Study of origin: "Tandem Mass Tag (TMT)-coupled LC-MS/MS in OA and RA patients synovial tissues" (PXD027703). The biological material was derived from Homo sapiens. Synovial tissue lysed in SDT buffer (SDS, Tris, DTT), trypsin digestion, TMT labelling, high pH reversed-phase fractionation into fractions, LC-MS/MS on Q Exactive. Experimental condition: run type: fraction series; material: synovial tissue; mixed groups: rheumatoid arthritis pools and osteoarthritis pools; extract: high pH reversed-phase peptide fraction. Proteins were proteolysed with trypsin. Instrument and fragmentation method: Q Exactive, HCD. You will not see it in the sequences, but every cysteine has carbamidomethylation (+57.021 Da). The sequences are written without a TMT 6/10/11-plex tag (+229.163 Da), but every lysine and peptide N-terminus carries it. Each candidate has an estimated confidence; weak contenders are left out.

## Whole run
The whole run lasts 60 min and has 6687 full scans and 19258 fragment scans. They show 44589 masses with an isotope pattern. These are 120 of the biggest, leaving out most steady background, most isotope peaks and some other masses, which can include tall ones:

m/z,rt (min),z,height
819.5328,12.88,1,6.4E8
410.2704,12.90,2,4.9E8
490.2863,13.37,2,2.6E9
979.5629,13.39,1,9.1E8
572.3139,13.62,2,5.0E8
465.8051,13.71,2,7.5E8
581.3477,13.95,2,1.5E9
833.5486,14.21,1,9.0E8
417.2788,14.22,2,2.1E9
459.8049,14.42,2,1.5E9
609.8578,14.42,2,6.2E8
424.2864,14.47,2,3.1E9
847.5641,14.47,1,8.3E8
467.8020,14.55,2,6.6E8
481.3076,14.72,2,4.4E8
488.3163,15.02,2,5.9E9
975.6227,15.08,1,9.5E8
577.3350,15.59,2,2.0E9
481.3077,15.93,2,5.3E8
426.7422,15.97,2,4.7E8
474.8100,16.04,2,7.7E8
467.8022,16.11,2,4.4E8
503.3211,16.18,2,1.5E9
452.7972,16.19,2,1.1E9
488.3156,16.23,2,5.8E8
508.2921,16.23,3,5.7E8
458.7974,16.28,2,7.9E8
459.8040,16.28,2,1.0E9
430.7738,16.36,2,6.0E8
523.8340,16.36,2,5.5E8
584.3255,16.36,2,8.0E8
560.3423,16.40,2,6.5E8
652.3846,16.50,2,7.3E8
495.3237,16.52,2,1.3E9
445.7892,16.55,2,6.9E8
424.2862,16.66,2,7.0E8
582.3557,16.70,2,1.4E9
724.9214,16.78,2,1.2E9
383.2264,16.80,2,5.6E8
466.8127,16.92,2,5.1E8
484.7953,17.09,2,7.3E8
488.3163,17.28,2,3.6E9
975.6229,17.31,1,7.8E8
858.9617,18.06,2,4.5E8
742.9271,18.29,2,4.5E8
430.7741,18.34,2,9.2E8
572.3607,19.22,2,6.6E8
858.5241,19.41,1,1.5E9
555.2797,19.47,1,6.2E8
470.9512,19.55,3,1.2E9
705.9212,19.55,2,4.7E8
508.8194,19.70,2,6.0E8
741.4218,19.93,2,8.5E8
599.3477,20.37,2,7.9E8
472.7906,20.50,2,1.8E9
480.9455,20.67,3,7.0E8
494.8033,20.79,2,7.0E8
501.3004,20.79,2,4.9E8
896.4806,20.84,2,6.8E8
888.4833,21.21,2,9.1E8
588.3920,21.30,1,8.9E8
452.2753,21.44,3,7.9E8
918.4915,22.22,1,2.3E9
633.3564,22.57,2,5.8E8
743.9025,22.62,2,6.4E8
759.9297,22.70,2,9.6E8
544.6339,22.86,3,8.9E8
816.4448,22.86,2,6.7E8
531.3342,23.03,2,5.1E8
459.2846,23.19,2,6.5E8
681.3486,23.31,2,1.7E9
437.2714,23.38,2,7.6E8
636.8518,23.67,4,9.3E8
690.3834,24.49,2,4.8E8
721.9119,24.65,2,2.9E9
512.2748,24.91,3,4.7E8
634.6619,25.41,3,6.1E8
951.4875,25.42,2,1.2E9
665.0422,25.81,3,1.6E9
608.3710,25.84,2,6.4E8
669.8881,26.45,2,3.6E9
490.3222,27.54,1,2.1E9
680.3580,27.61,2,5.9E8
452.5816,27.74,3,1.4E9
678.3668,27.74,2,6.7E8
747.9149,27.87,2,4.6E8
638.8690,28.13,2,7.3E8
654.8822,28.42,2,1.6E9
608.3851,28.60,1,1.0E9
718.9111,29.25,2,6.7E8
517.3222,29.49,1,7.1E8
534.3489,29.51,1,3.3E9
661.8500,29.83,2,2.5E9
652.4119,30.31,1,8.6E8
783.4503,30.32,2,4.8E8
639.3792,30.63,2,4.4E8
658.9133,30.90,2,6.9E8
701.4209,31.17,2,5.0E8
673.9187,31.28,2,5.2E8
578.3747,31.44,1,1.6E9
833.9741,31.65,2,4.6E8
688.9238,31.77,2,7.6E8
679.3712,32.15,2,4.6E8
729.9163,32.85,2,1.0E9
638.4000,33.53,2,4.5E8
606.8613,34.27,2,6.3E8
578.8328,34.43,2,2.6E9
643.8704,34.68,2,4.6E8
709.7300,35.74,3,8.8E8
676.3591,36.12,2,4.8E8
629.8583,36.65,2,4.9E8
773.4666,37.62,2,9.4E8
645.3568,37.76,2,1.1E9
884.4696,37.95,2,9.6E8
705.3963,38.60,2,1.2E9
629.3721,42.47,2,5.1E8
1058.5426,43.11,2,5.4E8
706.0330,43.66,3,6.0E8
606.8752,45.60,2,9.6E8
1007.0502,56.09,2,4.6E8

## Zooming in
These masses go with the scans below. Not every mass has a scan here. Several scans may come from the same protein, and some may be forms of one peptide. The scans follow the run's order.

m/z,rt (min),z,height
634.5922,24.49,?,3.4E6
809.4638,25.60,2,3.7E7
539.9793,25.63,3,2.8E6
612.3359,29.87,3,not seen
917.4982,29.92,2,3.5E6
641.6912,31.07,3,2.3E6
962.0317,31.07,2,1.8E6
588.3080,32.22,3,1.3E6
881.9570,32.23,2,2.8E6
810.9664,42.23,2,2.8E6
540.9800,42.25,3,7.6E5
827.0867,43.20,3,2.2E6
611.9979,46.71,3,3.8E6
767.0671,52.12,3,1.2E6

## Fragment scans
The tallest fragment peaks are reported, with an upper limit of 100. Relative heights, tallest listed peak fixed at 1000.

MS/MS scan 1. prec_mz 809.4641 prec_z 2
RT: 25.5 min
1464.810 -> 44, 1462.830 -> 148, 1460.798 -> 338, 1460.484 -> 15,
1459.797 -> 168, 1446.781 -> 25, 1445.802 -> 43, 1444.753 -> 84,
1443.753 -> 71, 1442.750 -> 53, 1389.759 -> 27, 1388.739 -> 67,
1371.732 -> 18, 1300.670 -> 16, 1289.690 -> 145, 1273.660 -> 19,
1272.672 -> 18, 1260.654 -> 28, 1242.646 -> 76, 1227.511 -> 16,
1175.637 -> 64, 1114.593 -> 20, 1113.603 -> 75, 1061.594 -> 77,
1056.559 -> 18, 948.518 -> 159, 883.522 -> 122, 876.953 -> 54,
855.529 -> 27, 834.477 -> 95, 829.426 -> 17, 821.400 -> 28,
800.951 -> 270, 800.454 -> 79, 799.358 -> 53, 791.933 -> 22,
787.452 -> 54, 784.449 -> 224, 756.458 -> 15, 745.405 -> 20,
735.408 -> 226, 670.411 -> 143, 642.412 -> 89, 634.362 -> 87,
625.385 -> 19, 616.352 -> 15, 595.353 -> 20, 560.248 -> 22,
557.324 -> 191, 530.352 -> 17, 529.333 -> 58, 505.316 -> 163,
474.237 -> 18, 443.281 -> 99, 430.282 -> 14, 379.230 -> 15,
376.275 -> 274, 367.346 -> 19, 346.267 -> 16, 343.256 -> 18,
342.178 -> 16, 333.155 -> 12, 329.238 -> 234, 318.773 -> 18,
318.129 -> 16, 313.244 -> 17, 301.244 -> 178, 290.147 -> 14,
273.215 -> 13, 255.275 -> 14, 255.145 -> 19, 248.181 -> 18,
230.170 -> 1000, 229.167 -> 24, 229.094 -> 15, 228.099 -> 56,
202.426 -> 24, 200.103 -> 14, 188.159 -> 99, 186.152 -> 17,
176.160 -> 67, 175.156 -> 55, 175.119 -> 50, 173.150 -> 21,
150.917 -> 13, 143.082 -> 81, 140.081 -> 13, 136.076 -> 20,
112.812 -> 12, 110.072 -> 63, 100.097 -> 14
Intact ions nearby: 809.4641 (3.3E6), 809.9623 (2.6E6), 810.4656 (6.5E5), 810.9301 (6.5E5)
What each peak is: y1 +K 376.275, y2 +E 505.316, y3 +E 634.362, y4 +T 735.408, y5 +V 834.477, y6 +N 948.518, y7 +L 1061.594, y8 +N 1175.637, y9 +N 1289.690, b1 +V 329.238, b2 +N 443.281, b3 +N 557.324, b4 +L 670.411, b5 +N 784.449, b6 +V 883.522, b8 +TE 1113.603, b9 +E 1242.646, y3-H2O 616.352, y9-NH3 1272.672, a1 301.244, a3 529.333, a4 642.412, a5 756.458, a6 855.529, p-H2O 2+ 800.454, p-NH3 2+ 800.951, NN internal 229.094, NNL internal 342.178, intact tag 230.170
Plausible peptides: {"VNNLNVTEEK": "very strong"}

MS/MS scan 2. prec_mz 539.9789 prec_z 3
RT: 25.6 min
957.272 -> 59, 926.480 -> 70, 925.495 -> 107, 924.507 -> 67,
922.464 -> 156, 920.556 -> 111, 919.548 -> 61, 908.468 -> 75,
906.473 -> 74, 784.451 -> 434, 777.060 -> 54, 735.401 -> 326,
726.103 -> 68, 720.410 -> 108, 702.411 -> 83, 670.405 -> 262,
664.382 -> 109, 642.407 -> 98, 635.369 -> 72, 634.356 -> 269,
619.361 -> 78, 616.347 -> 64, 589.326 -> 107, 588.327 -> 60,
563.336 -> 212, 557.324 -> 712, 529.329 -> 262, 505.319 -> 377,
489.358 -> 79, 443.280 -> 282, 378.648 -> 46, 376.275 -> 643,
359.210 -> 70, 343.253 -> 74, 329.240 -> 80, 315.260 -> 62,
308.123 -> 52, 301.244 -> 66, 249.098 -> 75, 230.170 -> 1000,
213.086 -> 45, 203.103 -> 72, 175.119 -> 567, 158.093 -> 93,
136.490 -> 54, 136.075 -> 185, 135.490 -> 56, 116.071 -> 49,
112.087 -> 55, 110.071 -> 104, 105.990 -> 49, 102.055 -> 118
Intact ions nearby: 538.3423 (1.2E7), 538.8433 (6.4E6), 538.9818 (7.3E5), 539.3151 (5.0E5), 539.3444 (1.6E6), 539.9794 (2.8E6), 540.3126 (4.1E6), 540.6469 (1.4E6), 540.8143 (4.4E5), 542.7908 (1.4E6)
Same neutral mass as scan 1, in a different charge state and at about the same time. The peaks in common include scan 1's b2, b3, b4, b5, y1, y2, y3 and y4.
What each peak is: y1 +K 376.275, y2 +E 505.319, y3 +E 634.356, y4 +T 735.401, y8 2+ 588.327, b1 +V 329.240, b2 +N 443.280, b3 +N 557.324, b4 +L 670.405, b5 +N 784.451, y3-H2O 616.347, a1 301.244, a3 529.329, immonium E 102.055, intact tag 230.170
Plausible peptides: {"VNNLNVTEEK": "very strong"}

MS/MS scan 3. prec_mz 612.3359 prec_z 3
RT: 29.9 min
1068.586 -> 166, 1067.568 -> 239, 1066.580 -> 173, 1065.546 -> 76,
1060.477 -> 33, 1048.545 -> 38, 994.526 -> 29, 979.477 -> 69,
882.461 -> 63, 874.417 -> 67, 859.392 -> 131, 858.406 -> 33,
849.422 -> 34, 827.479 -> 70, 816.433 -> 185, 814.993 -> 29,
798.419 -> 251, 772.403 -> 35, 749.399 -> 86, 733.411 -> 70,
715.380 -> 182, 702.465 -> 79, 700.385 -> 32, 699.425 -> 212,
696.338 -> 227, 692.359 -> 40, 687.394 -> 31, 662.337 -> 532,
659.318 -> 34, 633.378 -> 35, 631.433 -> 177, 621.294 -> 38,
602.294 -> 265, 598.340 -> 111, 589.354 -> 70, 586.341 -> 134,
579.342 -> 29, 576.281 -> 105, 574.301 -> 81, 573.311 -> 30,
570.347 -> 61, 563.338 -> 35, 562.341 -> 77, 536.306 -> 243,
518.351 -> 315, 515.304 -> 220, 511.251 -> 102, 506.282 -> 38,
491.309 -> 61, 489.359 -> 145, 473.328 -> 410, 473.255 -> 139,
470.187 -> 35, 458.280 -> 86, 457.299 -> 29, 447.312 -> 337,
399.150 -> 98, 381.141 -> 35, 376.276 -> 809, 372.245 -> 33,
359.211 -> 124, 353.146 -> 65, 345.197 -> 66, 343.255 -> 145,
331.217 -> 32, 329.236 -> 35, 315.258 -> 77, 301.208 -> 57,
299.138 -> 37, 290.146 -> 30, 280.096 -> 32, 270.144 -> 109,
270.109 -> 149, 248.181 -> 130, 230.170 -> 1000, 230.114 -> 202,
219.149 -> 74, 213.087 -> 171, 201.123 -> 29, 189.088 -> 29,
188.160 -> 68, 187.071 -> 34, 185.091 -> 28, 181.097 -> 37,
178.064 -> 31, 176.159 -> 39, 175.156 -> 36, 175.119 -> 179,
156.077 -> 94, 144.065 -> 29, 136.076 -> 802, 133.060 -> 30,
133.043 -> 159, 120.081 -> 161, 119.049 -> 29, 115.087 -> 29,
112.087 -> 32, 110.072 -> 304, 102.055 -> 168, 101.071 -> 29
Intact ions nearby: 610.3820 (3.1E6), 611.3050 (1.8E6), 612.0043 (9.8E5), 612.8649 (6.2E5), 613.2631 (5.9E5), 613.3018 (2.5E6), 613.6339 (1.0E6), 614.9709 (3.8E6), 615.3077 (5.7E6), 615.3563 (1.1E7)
What each peak is: y1 +K 376.276, y2 +A 447.312, y3 +A 518.351, y4 +L 631.433, y5 +A 702.465, b1 +D 345.197, b2 +L 458.280, b3 +G 515.304, b4 +M[Oxidation] 662.337, b6 +PD 874.417, b8 +GE 1060.477, b4-CH4SO 598.340, PDG internal 270.109, PDGE internal 399.150, PDGEA internal 470.187, immonium E 102.055, intact tag 230.170
Plausible peptides: {"DLGM[Oxidation]PDGEAALAAK at M+2": "very strong"}

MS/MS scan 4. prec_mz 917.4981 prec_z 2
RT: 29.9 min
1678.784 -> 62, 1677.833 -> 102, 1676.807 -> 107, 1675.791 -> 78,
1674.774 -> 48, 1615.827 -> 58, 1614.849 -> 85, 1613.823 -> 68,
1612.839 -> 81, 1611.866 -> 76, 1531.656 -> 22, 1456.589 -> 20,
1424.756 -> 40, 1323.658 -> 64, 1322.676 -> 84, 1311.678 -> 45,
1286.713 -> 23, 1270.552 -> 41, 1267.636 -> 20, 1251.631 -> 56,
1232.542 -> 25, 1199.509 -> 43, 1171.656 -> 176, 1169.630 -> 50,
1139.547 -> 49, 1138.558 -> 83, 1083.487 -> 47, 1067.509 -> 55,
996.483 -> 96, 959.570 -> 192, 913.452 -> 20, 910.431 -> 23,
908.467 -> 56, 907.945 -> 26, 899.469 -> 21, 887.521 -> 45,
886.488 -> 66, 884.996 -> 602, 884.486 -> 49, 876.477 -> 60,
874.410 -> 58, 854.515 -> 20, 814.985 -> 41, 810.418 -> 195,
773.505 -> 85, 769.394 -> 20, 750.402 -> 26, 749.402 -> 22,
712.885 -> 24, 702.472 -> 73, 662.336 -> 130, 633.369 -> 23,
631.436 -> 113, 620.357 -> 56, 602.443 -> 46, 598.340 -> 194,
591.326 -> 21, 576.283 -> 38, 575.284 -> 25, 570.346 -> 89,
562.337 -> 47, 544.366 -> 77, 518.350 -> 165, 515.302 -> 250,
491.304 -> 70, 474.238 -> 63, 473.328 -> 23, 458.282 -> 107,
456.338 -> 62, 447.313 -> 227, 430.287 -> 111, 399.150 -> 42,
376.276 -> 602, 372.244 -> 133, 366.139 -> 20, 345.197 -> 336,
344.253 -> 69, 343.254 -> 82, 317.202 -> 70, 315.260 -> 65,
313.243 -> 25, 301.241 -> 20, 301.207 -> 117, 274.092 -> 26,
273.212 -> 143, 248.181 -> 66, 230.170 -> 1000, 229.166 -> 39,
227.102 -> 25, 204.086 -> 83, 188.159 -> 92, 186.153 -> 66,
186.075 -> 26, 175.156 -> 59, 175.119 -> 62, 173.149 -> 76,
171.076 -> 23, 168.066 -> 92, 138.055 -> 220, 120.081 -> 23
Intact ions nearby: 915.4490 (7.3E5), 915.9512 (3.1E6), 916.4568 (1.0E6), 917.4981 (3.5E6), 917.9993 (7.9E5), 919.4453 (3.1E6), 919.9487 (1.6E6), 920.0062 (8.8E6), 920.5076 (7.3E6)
What each peak is: y1 +K 376.276, y2 +A 447.313, y3 +A 518.350, y4 +L 631.436, y5 +A 702.472, y6 +A 773.505, y8 +GE 959.570, y10 +PD 1171.656, b1 +D 345.197, b2 +L 458.282, b3 +G 515.302, b4 +M[Oxidation] 662.336, b6 +PD 874.410, b4-CH4SO 598.340, b6-CH4SO 810.418, b8-CH4SO 996.483, b10-CH4SO 1138.558, b12-CH4SO 1322.676, a1 317.202, a2 430.287, p-CH4SO 2+ 884.996, PDGE internal 399.150, intact tag 230.170
Plausible peptides: {"DLGM[Oxidation]PDGEAALAAK at M+1": "very strong"}

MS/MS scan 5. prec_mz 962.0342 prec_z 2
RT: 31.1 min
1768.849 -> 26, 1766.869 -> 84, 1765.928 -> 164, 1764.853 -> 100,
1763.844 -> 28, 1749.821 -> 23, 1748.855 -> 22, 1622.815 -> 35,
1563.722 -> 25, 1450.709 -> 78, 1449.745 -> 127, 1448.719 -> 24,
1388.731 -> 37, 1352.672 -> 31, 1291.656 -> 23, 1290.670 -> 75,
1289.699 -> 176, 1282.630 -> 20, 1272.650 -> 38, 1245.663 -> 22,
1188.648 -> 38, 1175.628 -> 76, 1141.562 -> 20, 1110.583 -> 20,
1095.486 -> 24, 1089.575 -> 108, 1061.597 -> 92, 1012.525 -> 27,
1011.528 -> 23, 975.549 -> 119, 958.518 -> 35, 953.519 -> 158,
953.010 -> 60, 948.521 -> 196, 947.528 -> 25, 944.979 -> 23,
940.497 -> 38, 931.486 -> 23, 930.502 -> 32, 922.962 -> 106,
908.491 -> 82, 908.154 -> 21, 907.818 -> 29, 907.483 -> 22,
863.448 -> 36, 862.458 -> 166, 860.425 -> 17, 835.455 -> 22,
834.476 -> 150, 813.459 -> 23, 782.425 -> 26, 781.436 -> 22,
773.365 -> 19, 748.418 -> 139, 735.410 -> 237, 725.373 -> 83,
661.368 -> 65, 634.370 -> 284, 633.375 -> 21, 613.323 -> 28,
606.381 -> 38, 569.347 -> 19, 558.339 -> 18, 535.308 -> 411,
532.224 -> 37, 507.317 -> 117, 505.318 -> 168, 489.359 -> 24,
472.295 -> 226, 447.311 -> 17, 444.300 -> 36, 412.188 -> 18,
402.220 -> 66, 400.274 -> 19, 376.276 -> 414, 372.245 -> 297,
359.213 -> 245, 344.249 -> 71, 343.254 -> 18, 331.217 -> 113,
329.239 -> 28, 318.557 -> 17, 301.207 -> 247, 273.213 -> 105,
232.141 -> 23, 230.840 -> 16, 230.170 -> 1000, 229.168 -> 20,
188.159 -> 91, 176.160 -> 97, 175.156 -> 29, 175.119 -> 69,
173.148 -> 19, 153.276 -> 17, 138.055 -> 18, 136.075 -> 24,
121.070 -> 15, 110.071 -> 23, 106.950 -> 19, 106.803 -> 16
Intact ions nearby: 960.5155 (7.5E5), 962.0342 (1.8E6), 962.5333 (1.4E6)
Against scan 2, the neutral mass is about 305.14 Da heavier. The peaks in common include that scan's y1, y2 and y4. Moved by the same mass: scan 2's b1 to 634.370 (b4 here), b2 to 748.418 (b5 here), b3 to 862.458 (b6 here), b4 to 975.549 (b7 here), b5 to 1089.575 (b8 here).
What each peak is: y1 +K 376.276, y2 +E 505.318, y4 +TE 735.410, y5 +V 834.476, y6 +N 948.521, y7 +L 1061.597, y8 +N 1175.628, y10 +VN 1388.731, b1 +A 301.207, b2 +A 372.245, b3 +Y 535.308, b4 +V 634.370, b5 +N 748.418, b6 +N 862.458, b7 +L 975.549, b8 +N 1089.575, b9 +V 1188.648, b10 +T 1289.699, y6-H2O 930.502, y6-NH3 931.486, y9-NH3 1272.650, b7-NH3 958.518, a1 273.213, a2 344.249, a3 507.317, a4 606.381, p-H2O 2+ 953.010, p-NH3 2+ 953.519, immonium Y 136.075, intact tag 230.170
Plausible peptides: {"AAYVNNLNVTEEK": "very strong"}

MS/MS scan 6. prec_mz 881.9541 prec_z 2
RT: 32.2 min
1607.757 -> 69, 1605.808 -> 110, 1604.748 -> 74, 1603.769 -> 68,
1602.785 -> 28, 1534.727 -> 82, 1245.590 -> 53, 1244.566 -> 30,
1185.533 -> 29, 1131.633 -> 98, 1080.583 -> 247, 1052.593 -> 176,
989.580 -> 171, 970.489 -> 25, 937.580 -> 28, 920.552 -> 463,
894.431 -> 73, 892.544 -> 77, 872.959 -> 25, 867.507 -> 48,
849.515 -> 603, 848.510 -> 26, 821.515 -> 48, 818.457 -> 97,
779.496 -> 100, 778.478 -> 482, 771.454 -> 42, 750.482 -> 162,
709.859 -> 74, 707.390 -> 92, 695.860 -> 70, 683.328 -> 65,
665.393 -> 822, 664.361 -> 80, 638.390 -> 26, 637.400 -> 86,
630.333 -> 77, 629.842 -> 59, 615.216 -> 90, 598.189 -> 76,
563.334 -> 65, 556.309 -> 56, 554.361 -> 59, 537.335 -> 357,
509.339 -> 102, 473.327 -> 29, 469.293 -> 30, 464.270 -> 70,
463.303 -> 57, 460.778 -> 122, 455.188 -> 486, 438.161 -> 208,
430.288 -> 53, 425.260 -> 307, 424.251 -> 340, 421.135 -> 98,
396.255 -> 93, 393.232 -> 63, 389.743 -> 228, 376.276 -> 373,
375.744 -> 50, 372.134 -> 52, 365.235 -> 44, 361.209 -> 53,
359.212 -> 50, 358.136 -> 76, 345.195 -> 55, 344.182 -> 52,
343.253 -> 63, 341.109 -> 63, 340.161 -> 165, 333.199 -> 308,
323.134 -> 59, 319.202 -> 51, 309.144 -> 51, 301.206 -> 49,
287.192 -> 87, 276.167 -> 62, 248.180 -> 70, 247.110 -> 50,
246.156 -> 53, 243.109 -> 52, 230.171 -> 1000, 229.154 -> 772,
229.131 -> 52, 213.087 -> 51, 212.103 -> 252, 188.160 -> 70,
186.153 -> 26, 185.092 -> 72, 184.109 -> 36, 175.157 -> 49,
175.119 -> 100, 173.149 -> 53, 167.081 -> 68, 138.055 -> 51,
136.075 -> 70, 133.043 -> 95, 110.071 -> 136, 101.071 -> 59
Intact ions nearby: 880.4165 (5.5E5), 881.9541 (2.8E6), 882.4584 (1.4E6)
What each peak is: y2 +PL 229.154, y3 +D 344.182, b1 +G 287.192, b2 +H 424.251, b3 +L 537.335, b4 +Q 665.393, b5 +I 778.478, b6 +A 849.515, b7 +A 920.552, b7 2+ 460.778, b8 +C 1080.583, a2 396.255, a3 509.339, a4 637.400, a5 750.482, a6 821.515, a8 1052.593, p-H2O 2+ 872.959, PNQ internal 340.161, NQD internal 358.136, CPN internal 372.134, PNQD internal 455.188, immonium Q 101.071, immonium H 110.071, immonium C(cam) 133.043, intact tag 230.171
Plausible peptides: {"GHLQIAACPNQDPL": "very strong"}

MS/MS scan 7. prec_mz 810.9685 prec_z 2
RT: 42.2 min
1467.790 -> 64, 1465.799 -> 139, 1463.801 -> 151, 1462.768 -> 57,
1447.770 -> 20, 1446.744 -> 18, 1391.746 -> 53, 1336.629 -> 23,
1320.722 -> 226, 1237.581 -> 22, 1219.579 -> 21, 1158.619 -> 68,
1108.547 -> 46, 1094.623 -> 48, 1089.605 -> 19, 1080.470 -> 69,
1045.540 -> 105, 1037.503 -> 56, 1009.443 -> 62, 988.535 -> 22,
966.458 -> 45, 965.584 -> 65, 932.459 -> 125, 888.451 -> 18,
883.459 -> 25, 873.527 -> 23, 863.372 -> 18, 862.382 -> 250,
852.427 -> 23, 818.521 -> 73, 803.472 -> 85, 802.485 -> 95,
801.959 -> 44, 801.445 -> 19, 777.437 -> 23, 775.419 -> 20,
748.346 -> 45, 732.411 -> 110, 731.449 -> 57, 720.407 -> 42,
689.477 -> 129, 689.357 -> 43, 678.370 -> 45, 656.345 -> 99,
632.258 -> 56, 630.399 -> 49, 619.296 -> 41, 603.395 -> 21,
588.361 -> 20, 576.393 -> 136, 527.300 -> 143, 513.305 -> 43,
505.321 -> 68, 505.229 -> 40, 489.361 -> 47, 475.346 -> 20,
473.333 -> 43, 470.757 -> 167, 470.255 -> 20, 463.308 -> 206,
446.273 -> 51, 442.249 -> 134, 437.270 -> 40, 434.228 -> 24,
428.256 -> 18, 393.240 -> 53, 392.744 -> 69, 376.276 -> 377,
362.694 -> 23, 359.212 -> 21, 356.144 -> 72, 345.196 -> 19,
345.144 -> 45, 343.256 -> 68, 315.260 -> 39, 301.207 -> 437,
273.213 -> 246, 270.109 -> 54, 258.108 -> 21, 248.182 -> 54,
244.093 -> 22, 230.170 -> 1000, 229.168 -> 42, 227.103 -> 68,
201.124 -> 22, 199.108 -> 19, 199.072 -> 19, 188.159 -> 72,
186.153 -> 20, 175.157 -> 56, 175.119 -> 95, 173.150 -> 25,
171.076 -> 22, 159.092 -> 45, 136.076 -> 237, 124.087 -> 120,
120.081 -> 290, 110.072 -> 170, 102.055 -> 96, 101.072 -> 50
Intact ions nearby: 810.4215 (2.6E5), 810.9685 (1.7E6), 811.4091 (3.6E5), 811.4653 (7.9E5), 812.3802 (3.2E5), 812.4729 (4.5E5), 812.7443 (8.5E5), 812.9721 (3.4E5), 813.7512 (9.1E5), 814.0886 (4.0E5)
What each peak is: y1 +K 376.276, y2 +S 463.308, y3 +L 576.393, y4 +L 689.477, y5 +E 818.521, y6 +F 965.584, y7 +E 1094.623, y9 +PE 1320.722, b1 +A 301.207, b3 +PE 527.300, b4 +E 656.345, b6 +FE 932.459, b7 +L 1045.540, b8 +L 1158.619, a1 273.213, p-H2O 2+ 801.959, PEE internal 356.144, PEEFE internal 632.258, immonium E 102.055, immonium F 120.081, intact tag 230.170
Plausible peptides: {"APEEFELLSK": "very strong"}

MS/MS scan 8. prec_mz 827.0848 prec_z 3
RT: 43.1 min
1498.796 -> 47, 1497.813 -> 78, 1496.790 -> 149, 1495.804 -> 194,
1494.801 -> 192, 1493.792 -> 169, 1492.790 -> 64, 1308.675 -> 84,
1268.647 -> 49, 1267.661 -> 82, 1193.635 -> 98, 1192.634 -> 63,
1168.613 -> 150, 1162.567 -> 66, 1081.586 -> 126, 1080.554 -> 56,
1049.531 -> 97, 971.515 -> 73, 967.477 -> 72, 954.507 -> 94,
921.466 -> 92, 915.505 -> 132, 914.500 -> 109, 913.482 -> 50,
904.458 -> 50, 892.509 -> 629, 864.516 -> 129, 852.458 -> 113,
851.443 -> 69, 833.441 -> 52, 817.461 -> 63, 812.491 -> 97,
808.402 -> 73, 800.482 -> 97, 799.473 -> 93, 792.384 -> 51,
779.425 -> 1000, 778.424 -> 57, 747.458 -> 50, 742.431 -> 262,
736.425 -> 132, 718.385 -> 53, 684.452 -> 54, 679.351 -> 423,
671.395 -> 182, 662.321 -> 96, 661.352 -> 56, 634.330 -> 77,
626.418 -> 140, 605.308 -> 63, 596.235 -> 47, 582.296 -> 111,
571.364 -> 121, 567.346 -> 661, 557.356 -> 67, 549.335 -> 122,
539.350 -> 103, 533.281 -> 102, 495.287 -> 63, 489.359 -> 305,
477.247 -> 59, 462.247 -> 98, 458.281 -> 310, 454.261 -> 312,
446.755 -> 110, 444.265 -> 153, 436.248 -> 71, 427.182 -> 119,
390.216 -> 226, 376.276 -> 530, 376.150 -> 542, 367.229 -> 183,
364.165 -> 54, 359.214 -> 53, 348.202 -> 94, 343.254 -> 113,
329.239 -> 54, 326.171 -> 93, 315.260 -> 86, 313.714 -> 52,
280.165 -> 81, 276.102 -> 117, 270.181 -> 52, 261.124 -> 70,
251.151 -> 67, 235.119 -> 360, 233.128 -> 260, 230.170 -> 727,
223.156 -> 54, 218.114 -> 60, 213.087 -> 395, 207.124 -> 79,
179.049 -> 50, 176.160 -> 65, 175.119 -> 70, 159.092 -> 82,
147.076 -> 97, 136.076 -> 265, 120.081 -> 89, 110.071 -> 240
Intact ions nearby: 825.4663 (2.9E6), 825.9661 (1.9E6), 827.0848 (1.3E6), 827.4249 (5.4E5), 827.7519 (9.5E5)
What each peak is: y1 +Q 147.076, y2 +A 218.114, y5 +HIN 582.296, y6 +P 679.351, y7 +E 808.402, y10 +GAL 1049.531, b1 +H 367.229, b2 +S 454.261, b3 +L 567.346, b5 +PD 779.425, b5 2+ 390.216, b6 +L 892.509, b6 2+ 446.755, b7 2+ +P 495.287, b9 +YD 1267.661, b9 2+ 634.330, y6-NH3 662.321, y8-NH3 904.458, b2-H2O 436.248, b3-H2O 549.335, a3 539.350, a6 864.516, LPD internal 326.171, PHI internal 348.202, PYD internal 376.150, PHIN internal 462.247, LEPH internal 477.247, PHINA internal 533.281, PYDYG internal 596.235, immonium H 110.071, immonium Y 136.076, intact tag 230.170
Plausible peptides: {"HSLPDLPYDYGALEPHINAQ": "very strong"}

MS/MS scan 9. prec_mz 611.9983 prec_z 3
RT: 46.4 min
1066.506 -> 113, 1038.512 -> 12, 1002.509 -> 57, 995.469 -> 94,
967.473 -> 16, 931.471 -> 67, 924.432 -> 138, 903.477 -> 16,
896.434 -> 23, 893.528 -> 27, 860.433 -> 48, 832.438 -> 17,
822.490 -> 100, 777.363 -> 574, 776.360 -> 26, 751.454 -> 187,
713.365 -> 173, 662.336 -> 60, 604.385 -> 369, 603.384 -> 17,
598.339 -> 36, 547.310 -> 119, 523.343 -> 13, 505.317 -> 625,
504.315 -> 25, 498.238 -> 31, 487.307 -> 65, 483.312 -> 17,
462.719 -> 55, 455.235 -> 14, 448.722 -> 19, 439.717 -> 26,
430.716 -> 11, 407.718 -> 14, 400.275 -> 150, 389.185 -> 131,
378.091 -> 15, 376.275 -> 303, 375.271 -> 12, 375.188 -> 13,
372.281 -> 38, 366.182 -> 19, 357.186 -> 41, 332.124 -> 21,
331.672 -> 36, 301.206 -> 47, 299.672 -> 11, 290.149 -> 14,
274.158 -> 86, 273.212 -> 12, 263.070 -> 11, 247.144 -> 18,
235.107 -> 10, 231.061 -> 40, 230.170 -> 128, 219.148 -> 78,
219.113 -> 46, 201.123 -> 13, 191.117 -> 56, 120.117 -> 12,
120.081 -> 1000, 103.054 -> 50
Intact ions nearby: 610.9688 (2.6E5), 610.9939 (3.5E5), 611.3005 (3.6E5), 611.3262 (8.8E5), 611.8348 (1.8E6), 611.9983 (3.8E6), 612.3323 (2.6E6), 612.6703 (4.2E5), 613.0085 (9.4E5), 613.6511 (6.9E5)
What each peak is: none
Plausible peptides: unidentified

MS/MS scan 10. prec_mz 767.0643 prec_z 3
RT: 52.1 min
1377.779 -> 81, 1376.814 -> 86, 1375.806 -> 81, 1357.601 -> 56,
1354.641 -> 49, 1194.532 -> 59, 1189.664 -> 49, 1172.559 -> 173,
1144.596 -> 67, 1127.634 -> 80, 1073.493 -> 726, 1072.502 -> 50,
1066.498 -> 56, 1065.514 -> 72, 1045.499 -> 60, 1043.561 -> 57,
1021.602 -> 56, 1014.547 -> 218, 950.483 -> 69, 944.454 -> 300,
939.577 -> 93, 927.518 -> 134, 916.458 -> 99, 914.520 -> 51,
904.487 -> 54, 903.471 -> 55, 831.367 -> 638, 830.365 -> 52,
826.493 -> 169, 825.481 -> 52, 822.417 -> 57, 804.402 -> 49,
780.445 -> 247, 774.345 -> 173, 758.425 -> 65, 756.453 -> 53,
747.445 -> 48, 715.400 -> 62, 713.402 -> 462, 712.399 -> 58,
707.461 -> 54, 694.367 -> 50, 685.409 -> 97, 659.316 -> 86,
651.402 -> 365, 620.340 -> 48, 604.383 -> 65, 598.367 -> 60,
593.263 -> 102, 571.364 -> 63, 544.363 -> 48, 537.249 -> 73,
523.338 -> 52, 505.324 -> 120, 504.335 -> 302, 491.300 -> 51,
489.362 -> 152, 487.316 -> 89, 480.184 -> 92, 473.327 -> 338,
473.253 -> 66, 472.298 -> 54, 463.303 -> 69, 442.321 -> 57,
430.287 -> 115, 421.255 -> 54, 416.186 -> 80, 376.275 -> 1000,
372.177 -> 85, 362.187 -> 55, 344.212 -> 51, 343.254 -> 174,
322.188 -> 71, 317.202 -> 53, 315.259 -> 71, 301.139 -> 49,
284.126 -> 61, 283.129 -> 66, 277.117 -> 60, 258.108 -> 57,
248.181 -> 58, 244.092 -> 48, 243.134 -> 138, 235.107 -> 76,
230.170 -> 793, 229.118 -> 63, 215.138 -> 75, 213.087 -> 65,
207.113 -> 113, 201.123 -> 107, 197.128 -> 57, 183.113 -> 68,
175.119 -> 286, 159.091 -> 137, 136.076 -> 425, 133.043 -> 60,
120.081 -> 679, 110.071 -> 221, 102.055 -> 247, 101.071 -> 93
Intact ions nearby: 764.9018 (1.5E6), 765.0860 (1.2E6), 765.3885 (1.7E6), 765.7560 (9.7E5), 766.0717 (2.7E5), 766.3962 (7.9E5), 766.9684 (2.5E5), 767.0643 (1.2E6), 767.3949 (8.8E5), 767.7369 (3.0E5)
What each peak is: y1 +K 376.275, y2 +Q 504.335, y3 +F 651.402, y4 +E 780.445, y5 +F 927.518, y6 +S 1014.547, y7 +L 1127.634, b1 +N 344.212, b2 +E 473.253, b4 +GE 659.316, b5 +D 774.345, b6 +G 831.367, b7 +L 944.454, b8 +E 1073.493, b9 +V 1172.559, a7 916.458, a8 1045.499, immonium Q 101.071, immonium E 102.055, immonium F 120.081, intact tag 230.170
Plausible peptides: {"NEGEDGLEVLSFEFQK": "very strong"}

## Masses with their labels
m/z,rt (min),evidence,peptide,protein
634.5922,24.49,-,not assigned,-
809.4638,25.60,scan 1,VNNLNVTEEK,SOD2
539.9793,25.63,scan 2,VNNLNVTEEK,SOD2
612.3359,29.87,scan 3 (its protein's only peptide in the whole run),DLGM[Oxidation]PDGEAALAAK at M+2,KANK2 (rests on one peptide)
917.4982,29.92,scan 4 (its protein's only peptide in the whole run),DLGM[Oxidation]PDGEAALAAK at M+1,KANK2 (rests on one peptide)
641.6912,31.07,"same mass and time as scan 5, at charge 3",AAYVNNLNVTEEK,SOD2
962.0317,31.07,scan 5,AAYVNNLNVTEEK,SOD2
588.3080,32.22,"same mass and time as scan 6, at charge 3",GHLQIAACPNQDPL,SOD2
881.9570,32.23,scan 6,GHLQIAACPNQDPL,SOD2
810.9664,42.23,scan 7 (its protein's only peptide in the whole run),APEEFELLSK,TMLHE (rests on one peptide)
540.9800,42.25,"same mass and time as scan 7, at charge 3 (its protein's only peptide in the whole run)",APEEFELLSK,TMLHE (rests on one peptide)
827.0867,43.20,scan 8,HSLPDLPYDYGALEPHINAQ,SOD2
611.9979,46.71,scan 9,not assigned,-
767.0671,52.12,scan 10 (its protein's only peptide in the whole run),NEGEDGLEVLSFEFQK,ATP13A1 (rests on one peptide)

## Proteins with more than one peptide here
- Scans 1, 2, 5, 6 and 8: 4 peptides of Superoxide dismutase [Mn], mitochondrial (SOD2, P04179). These scans cover residues 26-45, 56-68 and 157-170 of its 222 residues.